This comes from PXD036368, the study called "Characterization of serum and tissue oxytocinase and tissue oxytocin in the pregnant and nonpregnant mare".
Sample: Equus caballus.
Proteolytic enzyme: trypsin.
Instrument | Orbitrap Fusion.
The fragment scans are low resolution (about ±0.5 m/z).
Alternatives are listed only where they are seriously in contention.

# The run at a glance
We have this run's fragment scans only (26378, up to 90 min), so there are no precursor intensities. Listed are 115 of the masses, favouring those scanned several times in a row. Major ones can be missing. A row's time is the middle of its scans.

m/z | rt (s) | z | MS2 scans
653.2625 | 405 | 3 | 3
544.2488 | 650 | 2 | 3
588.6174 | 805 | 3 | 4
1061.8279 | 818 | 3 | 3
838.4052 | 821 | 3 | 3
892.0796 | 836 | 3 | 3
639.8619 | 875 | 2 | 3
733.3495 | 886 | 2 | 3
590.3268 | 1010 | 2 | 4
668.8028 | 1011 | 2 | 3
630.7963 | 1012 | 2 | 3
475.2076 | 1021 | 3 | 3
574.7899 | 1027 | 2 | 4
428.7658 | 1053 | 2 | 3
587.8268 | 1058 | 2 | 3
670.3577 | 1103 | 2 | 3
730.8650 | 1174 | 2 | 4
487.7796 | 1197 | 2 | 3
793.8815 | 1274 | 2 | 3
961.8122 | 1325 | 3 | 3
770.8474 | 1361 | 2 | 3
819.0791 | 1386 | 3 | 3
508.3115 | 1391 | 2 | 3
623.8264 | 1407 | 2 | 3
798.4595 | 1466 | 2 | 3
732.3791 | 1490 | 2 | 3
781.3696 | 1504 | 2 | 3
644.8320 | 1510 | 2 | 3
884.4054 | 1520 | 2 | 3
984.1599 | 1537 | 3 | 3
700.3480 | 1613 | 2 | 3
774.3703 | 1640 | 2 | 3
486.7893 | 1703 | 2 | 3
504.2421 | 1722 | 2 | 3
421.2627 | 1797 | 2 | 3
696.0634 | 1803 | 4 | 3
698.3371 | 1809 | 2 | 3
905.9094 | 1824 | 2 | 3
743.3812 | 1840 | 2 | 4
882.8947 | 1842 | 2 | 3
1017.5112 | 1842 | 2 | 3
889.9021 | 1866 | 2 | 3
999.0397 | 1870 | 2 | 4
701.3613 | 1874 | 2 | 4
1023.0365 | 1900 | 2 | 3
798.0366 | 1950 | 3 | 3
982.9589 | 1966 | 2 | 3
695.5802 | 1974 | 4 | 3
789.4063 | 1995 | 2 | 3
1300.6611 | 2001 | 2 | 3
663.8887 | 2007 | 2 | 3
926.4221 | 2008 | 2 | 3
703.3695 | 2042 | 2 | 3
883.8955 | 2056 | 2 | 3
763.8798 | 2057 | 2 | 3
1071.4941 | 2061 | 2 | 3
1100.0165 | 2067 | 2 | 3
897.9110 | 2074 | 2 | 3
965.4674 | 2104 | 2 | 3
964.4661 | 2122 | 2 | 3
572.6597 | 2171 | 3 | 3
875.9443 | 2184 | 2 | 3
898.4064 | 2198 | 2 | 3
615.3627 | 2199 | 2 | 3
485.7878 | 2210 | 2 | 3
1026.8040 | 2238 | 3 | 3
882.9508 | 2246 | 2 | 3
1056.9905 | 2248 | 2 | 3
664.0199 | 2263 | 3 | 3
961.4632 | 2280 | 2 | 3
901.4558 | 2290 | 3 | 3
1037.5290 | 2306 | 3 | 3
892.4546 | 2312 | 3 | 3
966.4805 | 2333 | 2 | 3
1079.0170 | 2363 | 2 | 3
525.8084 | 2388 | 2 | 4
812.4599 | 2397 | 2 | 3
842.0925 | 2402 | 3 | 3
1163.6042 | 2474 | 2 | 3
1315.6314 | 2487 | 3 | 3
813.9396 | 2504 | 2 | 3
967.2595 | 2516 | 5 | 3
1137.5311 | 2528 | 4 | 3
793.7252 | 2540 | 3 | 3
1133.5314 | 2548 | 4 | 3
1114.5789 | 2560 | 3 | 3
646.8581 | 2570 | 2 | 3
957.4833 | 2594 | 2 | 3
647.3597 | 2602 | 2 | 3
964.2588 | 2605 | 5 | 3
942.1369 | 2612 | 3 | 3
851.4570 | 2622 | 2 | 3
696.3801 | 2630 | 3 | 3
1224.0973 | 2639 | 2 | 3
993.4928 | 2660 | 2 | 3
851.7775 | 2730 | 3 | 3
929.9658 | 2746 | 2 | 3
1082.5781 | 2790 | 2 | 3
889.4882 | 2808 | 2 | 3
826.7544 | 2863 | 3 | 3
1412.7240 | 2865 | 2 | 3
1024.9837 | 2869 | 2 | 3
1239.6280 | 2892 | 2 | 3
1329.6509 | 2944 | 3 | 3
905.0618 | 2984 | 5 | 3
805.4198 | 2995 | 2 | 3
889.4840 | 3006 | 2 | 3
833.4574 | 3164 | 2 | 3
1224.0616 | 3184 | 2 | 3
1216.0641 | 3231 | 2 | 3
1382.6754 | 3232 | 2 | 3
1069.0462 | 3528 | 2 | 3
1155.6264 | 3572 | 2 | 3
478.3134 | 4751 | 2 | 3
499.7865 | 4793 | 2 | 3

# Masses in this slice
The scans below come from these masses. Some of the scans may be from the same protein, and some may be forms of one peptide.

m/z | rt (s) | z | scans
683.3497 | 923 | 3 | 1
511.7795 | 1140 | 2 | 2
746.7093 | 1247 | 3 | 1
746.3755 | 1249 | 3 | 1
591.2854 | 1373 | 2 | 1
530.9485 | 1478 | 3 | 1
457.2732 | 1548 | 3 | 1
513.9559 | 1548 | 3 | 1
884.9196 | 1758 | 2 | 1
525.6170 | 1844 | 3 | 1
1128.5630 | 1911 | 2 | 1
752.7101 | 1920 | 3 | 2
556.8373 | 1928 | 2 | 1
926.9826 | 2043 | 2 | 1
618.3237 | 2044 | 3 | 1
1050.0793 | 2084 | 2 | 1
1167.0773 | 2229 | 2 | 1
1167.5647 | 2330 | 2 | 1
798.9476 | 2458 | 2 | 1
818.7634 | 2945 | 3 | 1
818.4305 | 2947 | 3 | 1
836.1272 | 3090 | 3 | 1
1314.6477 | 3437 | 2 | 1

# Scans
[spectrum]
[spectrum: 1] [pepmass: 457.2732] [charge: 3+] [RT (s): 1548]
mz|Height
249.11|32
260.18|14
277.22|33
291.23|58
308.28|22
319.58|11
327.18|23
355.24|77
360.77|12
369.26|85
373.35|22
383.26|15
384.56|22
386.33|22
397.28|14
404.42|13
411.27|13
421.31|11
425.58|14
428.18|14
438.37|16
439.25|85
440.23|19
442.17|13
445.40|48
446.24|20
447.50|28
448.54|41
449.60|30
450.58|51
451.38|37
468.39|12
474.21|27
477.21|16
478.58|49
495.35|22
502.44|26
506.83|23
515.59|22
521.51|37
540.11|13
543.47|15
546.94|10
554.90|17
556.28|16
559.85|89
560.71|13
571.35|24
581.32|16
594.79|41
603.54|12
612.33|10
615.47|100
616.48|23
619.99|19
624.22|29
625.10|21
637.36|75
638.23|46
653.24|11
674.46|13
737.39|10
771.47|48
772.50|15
Best match: EKNVQGVIEILK, near certain
From: Leucine-rich PPR motif-containing protein, mitochondrial (LRPPRC, A0A9L0T6V8)
Peak assignments: 615.47 -> y5, 355.24 -> y3-H2O or b3-NH3, 450.58 -> y8++, 771.47 -> y7, 502.44 -> y4, 616.48 -> y5 iso1, 373.35 -> y3, 386.33 -> y7++, 581.32 -> b5-H2O, 772.50 -> y7 iso1, 260.18 -> y2

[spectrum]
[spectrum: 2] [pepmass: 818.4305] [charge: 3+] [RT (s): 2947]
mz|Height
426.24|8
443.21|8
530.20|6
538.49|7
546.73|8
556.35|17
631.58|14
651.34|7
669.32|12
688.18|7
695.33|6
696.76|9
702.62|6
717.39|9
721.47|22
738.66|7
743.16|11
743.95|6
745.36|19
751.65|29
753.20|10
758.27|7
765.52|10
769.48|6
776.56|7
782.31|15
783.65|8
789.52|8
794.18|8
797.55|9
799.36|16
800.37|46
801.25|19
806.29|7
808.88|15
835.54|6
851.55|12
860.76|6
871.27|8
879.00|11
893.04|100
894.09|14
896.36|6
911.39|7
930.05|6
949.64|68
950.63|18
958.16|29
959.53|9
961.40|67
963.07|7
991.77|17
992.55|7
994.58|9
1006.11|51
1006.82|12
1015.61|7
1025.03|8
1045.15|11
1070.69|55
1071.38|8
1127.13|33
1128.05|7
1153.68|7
Best match: SLLELIPELTEKEEAYTSIM(ox)K, very likely
From: Leucine-rich PPR motif-containing protein, mitochondrial (LRPPRC, A0A9L0T6V8)
Peak assignments: 893.04 -> y15++, 949.64 -> y16++, 1070.69 -> y18++, 1006.11 -> y17++, 1127.13 -> y19++, 958.16 -> y8, 556.35 -> b5, 669.32 -> b6, 443.21 -> b4, 651.34 -> b6-H2O, 758.27 -> y6, 930.05 -> b16++

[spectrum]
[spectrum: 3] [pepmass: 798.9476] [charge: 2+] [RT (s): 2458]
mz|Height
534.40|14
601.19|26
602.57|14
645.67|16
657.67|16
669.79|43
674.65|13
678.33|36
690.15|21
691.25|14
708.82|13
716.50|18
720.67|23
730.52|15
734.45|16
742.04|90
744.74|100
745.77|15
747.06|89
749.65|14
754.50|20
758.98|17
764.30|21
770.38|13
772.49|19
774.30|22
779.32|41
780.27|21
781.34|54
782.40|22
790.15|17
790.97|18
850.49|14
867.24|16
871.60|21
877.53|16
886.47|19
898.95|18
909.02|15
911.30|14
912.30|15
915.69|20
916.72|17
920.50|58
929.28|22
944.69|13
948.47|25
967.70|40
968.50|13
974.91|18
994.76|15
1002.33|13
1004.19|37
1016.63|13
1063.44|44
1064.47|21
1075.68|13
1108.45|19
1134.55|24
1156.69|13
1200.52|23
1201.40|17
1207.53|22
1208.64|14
Best match: IGLIHDAFQLVSAGR, near certain
From: Aminopeptidase (ERAP2, F6RHC5)
Peak assignments: 1063.44 -> y10, 948.47 -> y9, 1200.52 -> y11, 1207.53 -> b11, 1064.47 -> y10 iso1, 1108.45 -> b10, 790.15 -> p-H2O++, 1201.40 -> y11 iso1, 877.53 -> y8, 1208.64 -> b11 iso1, 534.40 -> b5

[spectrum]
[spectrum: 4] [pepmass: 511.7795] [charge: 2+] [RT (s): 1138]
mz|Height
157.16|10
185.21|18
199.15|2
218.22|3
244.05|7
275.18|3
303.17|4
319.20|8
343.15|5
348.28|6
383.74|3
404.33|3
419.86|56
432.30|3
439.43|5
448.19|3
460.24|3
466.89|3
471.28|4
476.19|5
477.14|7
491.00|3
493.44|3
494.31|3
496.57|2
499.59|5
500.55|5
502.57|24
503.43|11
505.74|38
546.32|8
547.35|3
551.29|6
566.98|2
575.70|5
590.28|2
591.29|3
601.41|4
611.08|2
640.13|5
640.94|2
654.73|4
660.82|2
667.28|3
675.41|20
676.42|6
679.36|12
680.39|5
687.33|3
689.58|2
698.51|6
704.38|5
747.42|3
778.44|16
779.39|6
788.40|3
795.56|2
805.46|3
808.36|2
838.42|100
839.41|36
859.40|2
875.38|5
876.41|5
Best match: ALYENLTAK, near certain
From: Leucine-rich PPR motif-containing protein, mitochondrial (LRPPRC, A0A9L0T6V8)
Peak assignments: 838.42 -> y7, 419.86 -> y7++, 839.41 -> y7 iso1, 502.57 -> p-H2O++, 675.41 -> y6, 185.21 -> b2, 157.16 -> a2, 546.32 -> y5, 319.20 -> y3, 348.28 -> b3, 704.38 -> b6, 218.22 -> y2, 432.30 -> y4, 805.46 -> b7, 687.33 -> b6-NH3, 788.40 -> b7-NH3, 591.29 -> b5, 547.35 -> y5 iso1, 859.40 -> b8-NH3

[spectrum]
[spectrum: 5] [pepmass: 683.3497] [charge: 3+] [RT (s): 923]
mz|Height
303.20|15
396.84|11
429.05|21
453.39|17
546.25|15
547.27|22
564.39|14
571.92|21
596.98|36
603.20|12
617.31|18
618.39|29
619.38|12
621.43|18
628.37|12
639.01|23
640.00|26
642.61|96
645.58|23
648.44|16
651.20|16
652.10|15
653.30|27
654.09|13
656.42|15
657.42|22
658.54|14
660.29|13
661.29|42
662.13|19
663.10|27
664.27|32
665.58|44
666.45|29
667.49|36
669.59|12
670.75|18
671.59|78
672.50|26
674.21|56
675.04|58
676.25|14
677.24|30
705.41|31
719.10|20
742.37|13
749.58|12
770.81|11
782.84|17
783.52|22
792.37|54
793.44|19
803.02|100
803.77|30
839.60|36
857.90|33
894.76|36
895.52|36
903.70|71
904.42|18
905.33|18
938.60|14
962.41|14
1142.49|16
Best match: LQQLKDETGELSSADEKR as its M+1 isotope, very likely
From: Regulator of nonsense transcripts 1 (UPF1, A0A9L0R6B9)
Peak assignments: 903.70 -> y16++, 792.37 -> y7, 661.29 -> y12++, 839.60 -> y15++, 596.98 -> y11++, 705.41 -> y6, 677.24 -> p-H2O+++, 618.39 -> y5, 663.10 -> b12-H2O++, 645.58 -> y17+++, 547.27 -> y4, 571.92 -> b10++, 719.10 -> y13++, 793.44 -> y7 iso1, 905.33 -> y8, 453.39 -> y8++, 782.84 -> y14++, 1142.49 -> b10, 303.20 -> y2, 546.25 -> y10++, 938.60 -> b8-H2O, 619.38 -> y5 iso1, 628.37 -> b11++, 396.84 -> y7++

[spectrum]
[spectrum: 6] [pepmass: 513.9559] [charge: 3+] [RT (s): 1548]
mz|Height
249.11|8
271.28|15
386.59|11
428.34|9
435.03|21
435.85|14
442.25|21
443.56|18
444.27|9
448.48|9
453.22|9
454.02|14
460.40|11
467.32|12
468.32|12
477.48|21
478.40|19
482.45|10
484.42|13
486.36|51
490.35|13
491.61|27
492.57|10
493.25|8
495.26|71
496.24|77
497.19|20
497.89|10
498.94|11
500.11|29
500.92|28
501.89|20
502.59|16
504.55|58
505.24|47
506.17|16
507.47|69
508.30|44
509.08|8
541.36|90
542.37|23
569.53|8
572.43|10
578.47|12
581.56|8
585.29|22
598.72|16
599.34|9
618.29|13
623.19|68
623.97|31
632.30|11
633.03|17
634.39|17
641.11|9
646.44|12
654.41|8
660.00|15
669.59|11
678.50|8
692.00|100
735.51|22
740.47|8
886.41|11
Best match: YLQHETNIPALLK, near certain
From: Aminopeptidase (ERAP2, F6RHC5)
Peak assignments: 541.36 -> y5, 500.11 -> y9++ or b8++, 886.41 -> b7, 386.59 -> b6++, 641.11 -> b11++, 444.27 -> y4, 654.41 -> y6, 249.11 -> a2

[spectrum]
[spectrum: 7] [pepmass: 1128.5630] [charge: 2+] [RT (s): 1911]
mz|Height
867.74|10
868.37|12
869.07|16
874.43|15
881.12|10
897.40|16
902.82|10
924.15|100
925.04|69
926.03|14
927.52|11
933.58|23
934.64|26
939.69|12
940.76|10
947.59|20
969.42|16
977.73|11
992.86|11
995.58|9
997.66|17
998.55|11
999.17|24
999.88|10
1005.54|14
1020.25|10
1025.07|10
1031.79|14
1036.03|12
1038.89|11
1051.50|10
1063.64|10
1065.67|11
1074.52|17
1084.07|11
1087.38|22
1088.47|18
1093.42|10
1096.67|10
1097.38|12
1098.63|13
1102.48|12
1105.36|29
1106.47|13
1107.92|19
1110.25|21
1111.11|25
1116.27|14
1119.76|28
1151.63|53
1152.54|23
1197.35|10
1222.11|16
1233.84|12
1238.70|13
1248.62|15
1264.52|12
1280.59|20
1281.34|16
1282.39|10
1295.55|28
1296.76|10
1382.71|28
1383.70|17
Best match: VFDNTC(cam)HSGSPGGNQALLLLR, very likely
From: Leucine-rich PPR motif-containing protein, mitochondrial (LRPPRC, A0A9L0T6V8)
Peak assignments: 1151.63 -> y11, 1105.36 -> b10, 1382.71 -> y14, 1119.76 -> p-H2O++, 1152.54 -> y11 iso1, 1087.38 -> b10-H2O, 1088.47 -> b10-H2O iso1, 1383.70 -> y14 iso1, 997.66 -> y9, 1238.70 -> y12, 1106.47 -> b10 iso1, 998.55 -> y9 iso1

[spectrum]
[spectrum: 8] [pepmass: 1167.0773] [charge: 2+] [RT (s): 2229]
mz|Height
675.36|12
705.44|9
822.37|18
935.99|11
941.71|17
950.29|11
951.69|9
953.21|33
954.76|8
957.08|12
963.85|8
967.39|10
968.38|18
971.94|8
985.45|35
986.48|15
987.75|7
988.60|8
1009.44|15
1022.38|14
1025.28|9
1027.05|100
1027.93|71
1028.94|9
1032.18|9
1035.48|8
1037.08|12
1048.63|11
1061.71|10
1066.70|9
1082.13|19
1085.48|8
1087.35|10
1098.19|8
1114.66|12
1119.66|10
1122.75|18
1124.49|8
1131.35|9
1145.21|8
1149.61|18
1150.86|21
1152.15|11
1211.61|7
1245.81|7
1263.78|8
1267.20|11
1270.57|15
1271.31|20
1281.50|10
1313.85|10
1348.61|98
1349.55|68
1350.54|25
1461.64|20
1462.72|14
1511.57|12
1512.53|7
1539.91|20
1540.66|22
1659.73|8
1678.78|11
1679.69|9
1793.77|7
Best match: AVLQENGC(cam)LPESNVFSQAELK, near certain
From: Leucine-rich PPR motif-containing protein, mitochondrial (LRPPRC, A0A9L0T6V8)
Peak assignments: 1348.61 -> y12, 1349.55 -> y12 iso1, 985.45 -> b9, 1461.64 -> y13, 1082.13 -> y19++, 822.37 -> y7, 968.38 -> b9-NH3, 1270.57 -> a12, 986.48 -> b9 iso1, 1462.72 -> y13 iso1, 675.36 -> y6, 1511.57 -> b14, 1678.78 -> y15, 1281.50 -> b12-NH3, 967.39 -> b9-H2O, 1679.69 -> y15 iso1, 1035.48 -> y9, 1211.61 -> b11, 1512.53 -> b14 iso1

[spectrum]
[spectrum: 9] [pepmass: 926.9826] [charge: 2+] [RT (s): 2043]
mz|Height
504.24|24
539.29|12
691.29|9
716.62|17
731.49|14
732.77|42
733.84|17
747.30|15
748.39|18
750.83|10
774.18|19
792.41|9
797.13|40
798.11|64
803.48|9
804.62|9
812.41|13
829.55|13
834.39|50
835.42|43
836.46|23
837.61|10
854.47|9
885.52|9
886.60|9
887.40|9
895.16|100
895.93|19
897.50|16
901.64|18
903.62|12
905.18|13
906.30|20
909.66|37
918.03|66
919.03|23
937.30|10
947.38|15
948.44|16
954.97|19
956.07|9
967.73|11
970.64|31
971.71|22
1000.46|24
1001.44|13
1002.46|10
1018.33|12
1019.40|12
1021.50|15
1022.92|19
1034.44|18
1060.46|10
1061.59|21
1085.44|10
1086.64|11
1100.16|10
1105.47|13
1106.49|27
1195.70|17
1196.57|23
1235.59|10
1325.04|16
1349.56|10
Best match: KTM(ox)QLTISDLESTLEK, very likely
From: Leucine-rich PPR motif-containing protein, mitochondrial (LRPPRC, A0A9L0T6V8)
Peak assignments: 918.03 -> p-H2O++, 732.77 -> b13++, 1034.44 -> b9, 1021.50 -> y9, 812.41 -> y14++, 1235.59 -> y11, 691.29 -> a6

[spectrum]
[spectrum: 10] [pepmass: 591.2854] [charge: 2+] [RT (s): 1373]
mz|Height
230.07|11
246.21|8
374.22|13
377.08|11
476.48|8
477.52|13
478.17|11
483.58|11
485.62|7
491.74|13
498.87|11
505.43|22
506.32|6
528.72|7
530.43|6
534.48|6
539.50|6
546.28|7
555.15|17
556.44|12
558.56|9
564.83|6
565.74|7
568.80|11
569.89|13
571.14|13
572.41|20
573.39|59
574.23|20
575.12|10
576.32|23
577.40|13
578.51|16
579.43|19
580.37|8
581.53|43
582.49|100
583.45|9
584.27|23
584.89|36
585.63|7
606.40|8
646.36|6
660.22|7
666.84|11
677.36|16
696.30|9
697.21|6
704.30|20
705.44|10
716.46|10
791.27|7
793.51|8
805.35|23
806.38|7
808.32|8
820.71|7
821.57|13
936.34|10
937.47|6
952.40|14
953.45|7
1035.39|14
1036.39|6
Best match: DNFTQAMQVK, near certain
From: Leucine-rich PPR motif-containing protein, mitochondrial (LRPPRC, A0A9L0T6V8)
Peak assignments: 582.49 -> p-H2O++, 576.32 -> y5, 805.35 -> y7, 704.30 -> y6, 677.36 -> b6, 1035.39 -> b9, 952.40 -> y8, 374.22 -> y3, 230.07 -> b2, 377.08 -> b3, 478.17 -> b4, 705.44 -> y6 iso1, 936.34 -> b8, 808.32 -> b7, 246.21 -> y2, 953.45 -> y8 iso1, 806.38 -> y7 iso1, 660.22 -> b6-NH3, 791.27 -> b7-NH3, 1036.39 -> b9 iso1, 937.47 -> b8 iso1

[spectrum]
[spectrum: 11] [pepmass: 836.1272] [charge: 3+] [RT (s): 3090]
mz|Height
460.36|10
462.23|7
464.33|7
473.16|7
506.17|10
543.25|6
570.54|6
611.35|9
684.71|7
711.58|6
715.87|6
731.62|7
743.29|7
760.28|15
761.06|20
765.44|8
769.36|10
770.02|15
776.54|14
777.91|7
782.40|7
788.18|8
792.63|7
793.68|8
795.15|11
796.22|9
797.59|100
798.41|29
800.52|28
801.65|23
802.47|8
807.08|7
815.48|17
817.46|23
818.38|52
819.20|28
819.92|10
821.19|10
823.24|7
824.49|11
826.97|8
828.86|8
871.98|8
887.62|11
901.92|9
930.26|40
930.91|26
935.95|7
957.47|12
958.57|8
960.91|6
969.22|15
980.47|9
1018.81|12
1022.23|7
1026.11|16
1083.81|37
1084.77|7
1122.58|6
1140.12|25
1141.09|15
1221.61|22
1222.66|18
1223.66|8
Best match: NLLDNYHVPELIKDVNILVER, near certain
From: Leucine-rich PPR motif-containing protein, mitochondrial (LRPPRC, A0A9L0T6V8)
Peak assignments: 1083.81 -> y18++, 1140.12 -> y19++, 1026.11 -> y17++, 969.22 -> y16++, 957.47 -> y8, 887.62 -> y15++, 769.36 -> y13++, 611.35 -> y5-H2O, 958.57 -> y8 iso1, 743.29 -> y6, 543.25 -> y9++, 711.58 -> b12++

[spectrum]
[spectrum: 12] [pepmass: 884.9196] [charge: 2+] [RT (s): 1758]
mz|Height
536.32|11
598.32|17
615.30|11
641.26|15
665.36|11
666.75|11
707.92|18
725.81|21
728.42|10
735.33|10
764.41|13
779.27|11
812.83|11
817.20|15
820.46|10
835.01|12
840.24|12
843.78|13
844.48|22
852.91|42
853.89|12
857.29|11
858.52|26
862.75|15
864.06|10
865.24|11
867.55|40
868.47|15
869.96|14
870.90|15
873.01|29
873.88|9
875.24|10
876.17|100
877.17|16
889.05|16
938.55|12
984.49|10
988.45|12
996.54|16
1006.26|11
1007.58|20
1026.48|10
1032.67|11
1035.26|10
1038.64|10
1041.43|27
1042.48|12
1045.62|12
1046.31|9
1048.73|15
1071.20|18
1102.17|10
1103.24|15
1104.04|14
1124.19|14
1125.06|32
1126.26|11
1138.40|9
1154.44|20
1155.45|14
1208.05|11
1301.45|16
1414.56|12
Best match: QLILM(ox)LC(cam)SEENM(ox)QK, near certain
From: Leucine-rich PPR motif-containing protein, mitochondrial (LRPPRC, A0A9L0T6V8)
Peak assignments: 876.17 -> p-H2O++, 1041.43 -> y8, 1154.44 -> y9, 707.92 -> y11++, 598.32 -> b5-NH3, 1301.45 -> y10, 1155.45 -> y9 iso1, 764.41 -> y12++, 1042.48 -> y8 iso1, 1414.56 -> y11, 665.36 -> y5, 615.30 -> b5, 536.32 -> y4, 728.42 -> b6

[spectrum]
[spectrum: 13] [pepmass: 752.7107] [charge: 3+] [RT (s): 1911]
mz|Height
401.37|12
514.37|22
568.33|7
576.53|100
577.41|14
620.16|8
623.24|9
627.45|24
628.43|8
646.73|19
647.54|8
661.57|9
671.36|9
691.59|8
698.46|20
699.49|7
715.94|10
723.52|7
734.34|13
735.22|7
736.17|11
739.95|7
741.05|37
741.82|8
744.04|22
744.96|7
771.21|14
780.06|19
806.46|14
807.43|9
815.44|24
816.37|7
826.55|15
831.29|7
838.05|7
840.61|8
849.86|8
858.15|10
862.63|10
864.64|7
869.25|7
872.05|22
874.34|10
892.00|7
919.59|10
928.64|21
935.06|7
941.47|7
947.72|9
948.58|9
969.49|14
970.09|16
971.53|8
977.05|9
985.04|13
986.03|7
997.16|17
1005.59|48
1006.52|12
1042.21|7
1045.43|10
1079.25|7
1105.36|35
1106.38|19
Best match: VFDNTC(cam)HSGSPGGNQALLLLR, near certain
From: Leucine-rich PPR motif-containing protein, mitochondrial (LRPPRC, A0A9L0T6V8)
Peak assignments: 576.53 -> y11++, 1005.59 -> y19++, 1105.36 -> b10, 627.45 -> y5, 815.44 -> b16++, 514.37 -> y4, 872.05 -> b17++, 928.64 -> b18++, 698.46 -> y6, 1106.38 -> b10 iso1, 780.06 -> b15++, 826.55 -> y7, 806.46 -> b16-H2O++, 985.04 -> b19++, 401.37 -> y3, 874.34 -> b7, 715.94 -> b14++, 919.59 -> b18-H2O++, 840.61 -> y16++, 628.43 -> y5 iso1, 620.16 -> y12++, 699.49 -> y6 iso1, 1079.25 -> y20++

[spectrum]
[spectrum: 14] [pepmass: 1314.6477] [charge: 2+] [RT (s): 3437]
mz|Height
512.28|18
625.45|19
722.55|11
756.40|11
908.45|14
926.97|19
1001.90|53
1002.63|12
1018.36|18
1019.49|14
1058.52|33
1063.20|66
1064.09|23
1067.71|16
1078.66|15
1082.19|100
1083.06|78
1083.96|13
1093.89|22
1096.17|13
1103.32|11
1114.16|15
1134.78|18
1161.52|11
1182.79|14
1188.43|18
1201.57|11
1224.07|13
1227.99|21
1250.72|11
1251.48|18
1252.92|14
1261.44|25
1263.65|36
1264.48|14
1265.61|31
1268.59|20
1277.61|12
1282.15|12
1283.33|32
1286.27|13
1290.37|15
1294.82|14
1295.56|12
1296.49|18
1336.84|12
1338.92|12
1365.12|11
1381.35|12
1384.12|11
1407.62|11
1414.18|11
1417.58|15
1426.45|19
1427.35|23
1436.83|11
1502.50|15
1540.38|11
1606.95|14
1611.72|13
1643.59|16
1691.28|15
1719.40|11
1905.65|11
Best match: LDLVAIPDFESGAM(ox)EN(deam)WGLITYR as its M+1 isotope, long shot
From: Aminopeptidase (ERAP2, F6RHC5), if the peptide is right
Peak assignments: 1001.90 -> y17++, 1058.52 -> y18++, 1427.35 -> y12, 1093.89 -> y19++, 625.45 -> b6, 512.28 -> b5, 1643.59 -> y14, 908.45 -> y7, 722.55 -> b7 or y6, 1905.65 -> y16 or b17

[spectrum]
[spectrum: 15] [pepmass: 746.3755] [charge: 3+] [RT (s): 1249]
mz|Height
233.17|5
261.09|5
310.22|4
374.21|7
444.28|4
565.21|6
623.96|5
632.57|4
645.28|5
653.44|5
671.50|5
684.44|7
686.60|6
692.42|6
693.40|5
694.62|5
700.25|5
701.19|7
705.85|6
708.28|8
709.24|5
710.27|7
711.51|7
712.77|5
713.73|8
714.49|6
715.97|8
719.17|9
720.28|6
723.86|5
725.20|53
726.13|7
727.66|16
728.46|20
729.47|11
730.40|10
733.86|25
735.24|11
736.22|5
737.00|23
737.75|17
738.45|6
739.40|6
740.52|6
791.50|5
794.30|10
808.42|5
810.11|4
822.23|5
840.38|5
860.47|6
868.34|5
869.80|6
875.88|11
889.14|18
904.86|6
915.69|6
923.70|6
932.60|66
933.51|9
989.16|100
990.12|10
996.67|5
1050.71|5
Best match: M(ox)IISGTTAHFSSKDELQEVK, very likely
From: Aminopeptidase (ERAP2, F6RHC5)
Peak assignments: 989.16 -> y18++, 932.60 -> y17++, 728.46 -> y6-NH3, 889.14 -> y16++, 737.75 -> b14-H2O++, 729.47 -> y6-NH3 iso1, 374.21 -> b3, 233.17 -> a2, 996.67 -> b18++, 261.09 -> b2, 791.50 -> b8, 723.86 -> y12++, 810.11 -> y14++

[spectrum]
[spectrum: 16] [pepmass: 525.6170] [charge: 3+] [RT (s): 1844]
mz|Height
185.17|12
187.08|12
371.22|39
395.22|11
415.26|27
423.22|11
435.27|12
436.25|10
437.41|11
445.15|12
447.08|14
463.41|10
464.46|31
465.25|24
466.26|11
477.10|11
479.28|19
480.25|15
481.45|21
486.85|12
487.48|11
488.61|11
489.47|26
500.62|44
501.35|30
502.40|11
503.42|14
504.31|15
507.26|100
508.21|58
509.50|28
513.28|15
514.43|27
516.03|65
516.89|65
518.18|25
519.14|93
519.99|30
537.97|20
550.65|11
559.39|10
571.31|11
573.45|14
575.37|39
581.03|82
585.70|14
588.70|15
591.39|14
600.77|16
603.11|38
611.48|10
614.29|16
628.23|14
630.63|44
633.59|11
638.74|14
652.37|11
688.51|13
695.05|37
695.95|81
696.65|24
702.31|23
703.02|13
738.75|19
Best match: ALMNALKEEGFPVR, near certain
From: Leucine-rich PPR motif-containing protein, mitochondrial (LRPPRC, A0A9L0T6V8)
Peak assignments: 695.95 -> y12++, 630.63 -> y11++, 500.62 -> b9++, 575.37 -> y5, 371.22 -> y3, 603.11 -> b11++, 464.46 -> y12+++, 518.18 -> y4, 481.45 -> y8++, 537.97 -> y9++, 614.29 -> b6, 573.45 -> y10++, 185.17 -> b2

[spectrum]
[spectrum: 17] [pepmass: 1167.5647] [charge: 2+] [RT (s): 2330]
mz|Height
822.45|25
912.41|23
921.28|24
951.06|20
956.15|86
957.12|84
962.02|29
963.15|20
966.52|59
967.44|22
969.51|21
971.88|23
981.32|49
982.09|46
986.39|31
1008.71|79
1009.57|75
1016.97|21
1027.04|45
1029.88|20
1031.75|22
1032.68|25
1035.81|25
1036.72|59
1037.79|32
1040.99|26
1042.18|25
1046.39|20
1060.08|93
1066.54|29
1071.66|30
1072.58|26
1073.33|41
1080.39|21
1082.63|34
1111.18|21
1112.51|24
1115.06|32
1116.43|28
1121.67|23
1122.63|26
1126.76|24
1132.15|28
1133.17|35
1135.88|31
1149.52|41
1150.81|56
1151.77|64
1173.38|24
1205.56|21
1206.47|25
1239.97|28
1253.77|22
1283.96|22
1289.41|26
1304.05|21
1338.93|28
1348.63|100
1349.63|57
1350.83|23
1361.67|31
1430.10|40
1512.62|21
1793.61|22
Best match: AVLQEN(deam)GC(cam)LPESNVFSQAELK, very likely
From: Leucine-rich PPR motif-containing protein, mitochondrial (LRPPRC, A0A9L0T6V8)
Peak assignments: 1348.63 -> y12, 1349.63 -> y12 iso1, 1082.63 -> y19++, 986.39 -> b9, 1066.54 -> b10-NH3, 962.02 -> y17++, 1132.15 -> y20++, 1122.63 -> y10, 822.45 -> y7, 921.28 -> y8, 1793.61 -> y16, 969.51 -> b9-NH3, 1512.62 -> b14

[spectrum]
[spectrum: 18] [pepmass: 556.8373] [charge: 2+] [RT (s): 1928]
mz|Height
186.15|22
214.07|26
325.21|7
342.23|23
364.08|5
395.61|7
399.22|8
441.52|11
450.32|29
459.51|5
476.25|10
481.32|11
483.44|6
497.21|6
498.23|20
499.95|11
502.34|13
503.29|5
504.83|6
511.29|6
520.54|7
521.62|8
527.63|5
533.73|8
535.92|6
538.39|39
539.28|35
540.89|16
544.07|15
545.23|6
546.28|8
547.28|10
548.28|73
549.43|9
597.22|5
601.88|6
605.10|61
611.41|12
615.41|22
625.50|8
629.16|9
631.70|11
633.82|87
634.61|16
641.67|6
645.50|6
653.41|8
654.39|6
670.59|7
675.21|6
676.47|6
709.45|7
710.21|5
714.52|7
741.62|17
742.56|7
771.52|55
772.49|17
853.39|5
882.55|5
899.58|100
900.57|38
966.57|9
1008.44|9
Compared with scan 1, this peptide measures about 257.14 Da lighter. The peaks in common include that scan's y4, y5, y7 and y8++.
Best match: NVQGVIEILK, near certain
From: Leucine-rich PPR motif-containing protein, mitochondrial (LRPPRC, A0A9L0T6V8)
Peak assignments: 899.58 -> y8, 548.28 -> p-H2O++, 771.52 -> y7, 900.57 -> y8 iso1, 450.32 -> y8++, 214.07 -> b2, 342.23 -> b3, 615.41 -> y5, 186.15 -> a2, 498.23 -> b5, 772.49 -> y7 iso1, 502.34 -> y4, 611.41 -> b6, 499.95 -> y9++, 481.32 -> b5-NH3, 966.57 -> b9, 399.22 -> b4, 714.52 -> y6, 325.21 -> b3-NH3, 503.29 -> y4 iso1, 882.55 -> y8-NH3, 853.39 -> b8

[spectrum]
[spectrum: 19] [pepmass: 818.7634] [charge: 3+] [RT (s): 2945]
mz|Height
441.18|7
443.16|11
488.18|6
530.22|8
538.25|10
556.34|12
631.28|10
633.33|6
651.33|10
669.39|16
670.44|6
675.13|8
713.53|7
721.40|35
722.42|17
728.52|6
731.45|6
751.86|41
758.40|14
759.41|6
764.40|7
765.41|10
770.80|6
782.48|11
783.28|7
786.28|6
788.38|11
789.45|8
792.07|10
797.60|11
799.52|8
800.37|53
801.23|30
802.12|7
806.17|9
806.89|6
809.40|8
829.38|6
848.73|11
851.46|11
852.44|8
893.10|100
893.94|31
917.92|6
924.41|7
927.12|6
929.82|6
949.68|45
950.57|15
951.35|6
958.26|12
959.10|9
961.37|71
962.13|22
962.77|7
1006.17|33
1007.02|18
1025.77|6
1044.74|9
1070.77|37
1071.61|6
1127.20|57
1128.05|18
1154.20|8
Best match: SLLELIPELTEKEEAYTSIM(ox)K as its M+1 isotope, near certain
From: Leucine-rich PPR motif-containing protein, mitochondrial (LRPPRC, A0A9L0T6V8)
Peak assignments: 893.10 -> y15++, 1127.20 -> y19++, 949.68 -> y16++, 751.86 -> y19+++, 1070.77 -> y18++, 1006.17 -> y17++, 669.39 -> b6, 758.40 -> y6, 556.34 -> b5, 443.16 -> b4, 848.73 -> b15++, 538.25 -> b5-H2O, 651.33 -> b6-H2O, 1154.20 -> b20++, 759.41 -> y6 iso1, 670.44 -> b6 iso1, 829.38 -> y7

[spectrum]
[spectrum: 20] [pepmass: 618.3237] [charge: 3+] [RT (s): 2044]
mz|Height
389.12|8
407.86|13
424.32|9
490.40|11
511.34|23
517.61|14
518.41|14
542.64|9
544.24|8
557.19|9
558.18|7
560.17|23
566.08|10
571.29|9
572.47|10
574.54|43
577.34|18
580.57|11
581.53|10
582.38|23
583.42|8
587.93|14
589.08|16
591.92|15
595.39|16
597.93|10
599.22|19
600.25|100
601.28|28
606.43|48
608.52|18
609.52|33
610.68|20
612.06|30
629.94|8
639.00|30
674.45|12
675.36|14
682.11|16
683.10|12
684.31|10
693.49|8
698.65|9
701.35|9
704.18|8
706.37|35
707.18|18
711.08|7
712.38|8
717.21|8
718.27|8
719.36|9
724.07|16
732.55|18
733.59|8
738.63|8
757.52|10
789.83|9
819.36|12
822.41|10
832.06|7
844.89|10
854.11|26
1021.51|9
Best match: KTM(ox)QLTISDLESTLEK, near certain
From: Leucine-rich PPR motif-containing protein, mitochondrial (LRPPRC, A0A9L0T6V8)
Peak assignments: 600.25 -> b5-H2O, 574.54 -> b10++, 706.37 -> y6, 609.52 -> y11-H2O++, 639.00 -> b11++, 601.28 -> b5-H2O iso1, 854.11 -> b15++ or y15-H2O++, 511.34 -> y9++, 577.34 -> y5, 707.18 -> y6 iso1, 819.36 -> y7, 490.40 -> y4, 701.35 -> b6-H2O, 1021.51 -> y9, 719.36 -> b6, 389.12 -> y3

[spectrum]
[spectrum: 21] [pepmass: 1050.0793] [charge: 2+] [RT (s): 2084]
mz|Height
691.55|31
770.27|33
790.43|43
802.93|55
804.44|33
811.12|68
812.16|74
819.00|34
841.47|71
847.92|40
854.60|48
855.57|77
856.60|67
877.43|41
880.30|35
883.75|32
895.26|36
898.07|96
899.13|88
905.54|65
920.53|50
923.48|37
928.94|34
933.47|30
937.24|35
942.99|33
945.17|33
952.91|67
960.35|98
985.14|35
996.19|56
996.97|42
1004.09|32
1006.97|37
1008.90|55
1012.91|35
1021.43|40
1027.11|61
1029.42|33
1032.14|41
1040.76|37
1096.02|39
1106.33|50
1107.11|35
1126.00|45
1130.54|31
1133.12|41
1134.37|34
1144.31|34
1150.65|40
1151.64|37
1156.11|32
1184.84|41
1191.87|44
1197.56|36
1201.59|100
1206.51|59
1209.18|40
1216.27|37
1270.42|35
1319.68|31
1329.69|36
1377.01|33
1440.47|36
Best match: LIQAC(cam)ALKGDLESIQAIQK, very likely
From: Leucine-rich PPR motif-containing protein, mitochondrial (LRPPRC, A0A9L0T6V8)
Peak assignments: 1201.59 -> y11, 1329.69 -> y12, 1029.42 -> y9

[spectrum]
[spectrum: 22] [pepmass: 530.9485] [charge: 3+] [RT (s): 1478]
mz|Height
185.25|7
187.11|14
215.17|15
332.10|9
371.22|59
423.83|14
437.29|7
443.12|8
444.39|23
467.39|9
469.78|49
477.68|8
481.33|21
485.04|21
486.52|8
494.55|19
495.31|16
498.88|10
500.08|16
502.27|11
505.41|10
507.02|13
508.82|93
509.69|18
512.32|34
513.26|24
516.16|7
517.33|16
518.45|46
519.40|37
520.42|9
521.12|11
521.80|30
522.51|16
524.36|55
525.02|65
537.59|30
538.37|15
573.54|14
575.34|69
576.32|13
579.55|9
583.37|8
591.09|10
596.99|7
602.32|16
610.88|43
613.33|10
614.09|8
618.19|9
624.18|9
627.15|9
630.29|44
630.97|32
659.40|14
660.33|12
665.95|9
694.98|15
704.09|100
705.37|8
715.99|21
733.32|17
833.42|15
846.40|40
Relative to scan 16, this peptide measures about 15.99 Da heavier. Shared peaks include that scan's b2, y3, y4, y5, y8++ and y10++. Shifted by that mass, divided by the ion's charge: scan 16's b9++ to 508.82, b11++ to 610.88, y12++ to 704.09, y12+++ to 469.78.
Best match: ALM(ox)NALKEEGFPVR, near certain
From: Leucine-rich PPR motif-containing protein, mitochondrial (LRPPRC, A0A9L0T6V8)
Peak assignments: 704.09 -> y12++, 508.82 -> b9++, 575.34 -> y5, 525.02 -> p-H2O+++, 371.22 -> y3, 469.78 -> y12+++, 518.45 -> y4, 630.29 -> b6 or y11++, 610.88 -> b11++, 537.59 -> b10++ or y9++, 444.39 -> b8++, 481.33 -> y8++, 517.33 -> b5, 833.42 -> y7, 659.40 -> b12++, 573.54 -> y10++, 576.32 -> y5 iso1, 613.33 -> b6-NH3, 332.10 -> b3, 185.25 -> b2

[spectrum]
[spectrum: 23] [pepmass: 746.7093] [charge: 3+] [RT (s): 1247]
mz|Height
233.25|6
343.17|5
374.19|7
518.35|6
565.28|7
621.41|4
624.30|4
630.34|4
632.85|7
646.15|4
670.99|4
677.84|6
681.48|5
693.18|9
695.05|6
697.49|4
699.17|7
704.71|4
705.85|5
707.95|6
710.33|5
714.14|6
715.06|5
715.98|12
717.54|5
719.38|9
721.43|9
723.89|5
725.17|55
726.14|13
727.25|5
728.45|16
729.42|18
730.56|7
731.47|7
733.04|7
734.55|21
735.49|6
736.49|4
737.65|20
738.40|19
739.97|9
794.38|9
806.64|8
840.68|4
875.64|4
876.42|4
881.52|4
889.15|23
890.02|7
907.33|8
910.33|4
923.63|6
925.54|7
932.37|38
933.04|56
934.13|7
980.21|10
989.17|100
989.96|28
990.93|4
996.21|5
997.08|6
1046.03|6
Best match: M(ox)IISGTTAHFSSKDELQEVK as its M+1 isotope, toss-up
From: Aminopeptidase (ERAP2, F6RHC5), if the peptide is right
Peak assignments: 989.17 -> y18++, 932.37 -> y17++ or b17++, 889.15 -> y16++, 728.45 -> y6-NH3, 980.21 -> y18-H2O++, 374.19 -> b3, 518.35 -> b5, 723.89 -> y12++

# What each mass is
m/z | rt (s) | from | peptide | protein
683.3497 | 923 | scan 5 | LQQLKDETGELSSADEKR as its M+1 isotope | UPF1
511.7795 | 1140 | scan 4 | ALYENLTAK | LRPPRC
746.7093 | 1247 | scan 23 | M(ox)IISGTTAHFSSKDELQEVK as its M+1 isotope (uncertain) | ERAP2, if the peptide is right
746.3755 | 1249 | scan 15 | M(ox)IISGTTAHFSSKDELQEVK | ERAP2
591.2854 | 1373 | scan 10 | DNFTQAMQVK | LRPPRC
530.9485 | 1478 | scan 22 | ALM(ox)NALKEEGFPVR | LRPPRC
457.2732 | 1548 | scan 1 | EKNVQGVIEILK | LRPPRC
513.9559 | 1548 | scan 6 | YLQHETNIPALLK | ERAP2
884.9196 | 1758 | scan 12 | QLILM(ox)LC(cam)SEENM(ox)QK | LRPPRC
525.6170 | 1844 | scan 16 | ALMNALKEEGFPVR | LRPPRC
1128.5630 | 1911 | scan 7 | VFDNTC(cam)HSGSPGGNQALLLLR | LRPPRC
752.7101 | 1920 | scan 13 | VFDNTC(cam)HSGSPGGNQALLLLR | LRPPRC
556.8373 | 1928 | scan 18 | NVQGVIEILK | LRPPRC
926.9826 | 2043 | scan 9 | KTM(ox)QLTISDLESTLEK | LRPPRC
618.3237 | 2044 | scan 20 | KTM(ox)QLTISDLESTLEK | LRPPRC
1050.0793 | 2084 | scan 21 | LIQAC(cam)ALKGDLESIQAIQK | LRPPRC
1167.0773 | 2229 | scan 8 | AVLQENGC(cam)LPESNVFSQAELK | LRPPRC
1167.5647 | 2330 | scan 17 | AVLQEN(deam)GC(cam)LPESNVFSQAELK | LRPPRC
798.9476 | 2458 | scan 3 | IGLIHDAFQLVSAGR | ERAP2
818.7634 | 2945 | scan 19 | SLLELIPELTEKEEAYTSIM(ox)K as its M+1 isotope | LRPPRC
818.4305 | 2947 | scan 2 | SLLELIPELTEKEEAYTSIM(ox)K | LRPPRC
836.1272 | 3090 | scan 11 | NLLDNYHVPELIKDVNILVER | LRPPRC
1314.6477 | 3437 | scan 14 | LDLVAIPDFESGAM(ox)EN(deam)WGLITYR as its M+1 isotope (only a guess) | ERAP2, if the peptide is right

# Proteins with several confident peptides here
- Scans 1, 2, 4, 7, 8, 9, 10, 11, 12, 13, 16, 17, 18, 19, 20, 21 and 22: 12 peptides of Leucine-rich PPR motif-containing protein, mitochondrial (LRPPRC, A0A9L0T6V8). These scans cover residues 109-129, 426-439, 453-464, 494-514, 629-649, 656-671, 685-698, 1081-1090, 1145-1163, 1281-1301 and 1314-1322 of its 1369 residues.
- Scans 3, 6 and 15: 3 peptides of Aminopeptidase (ERAP2, F6RHC5). These scans cover residues 660-674, 686-698 and 896-915 of its 960 residues. Scans 14 and 23 may belong here too.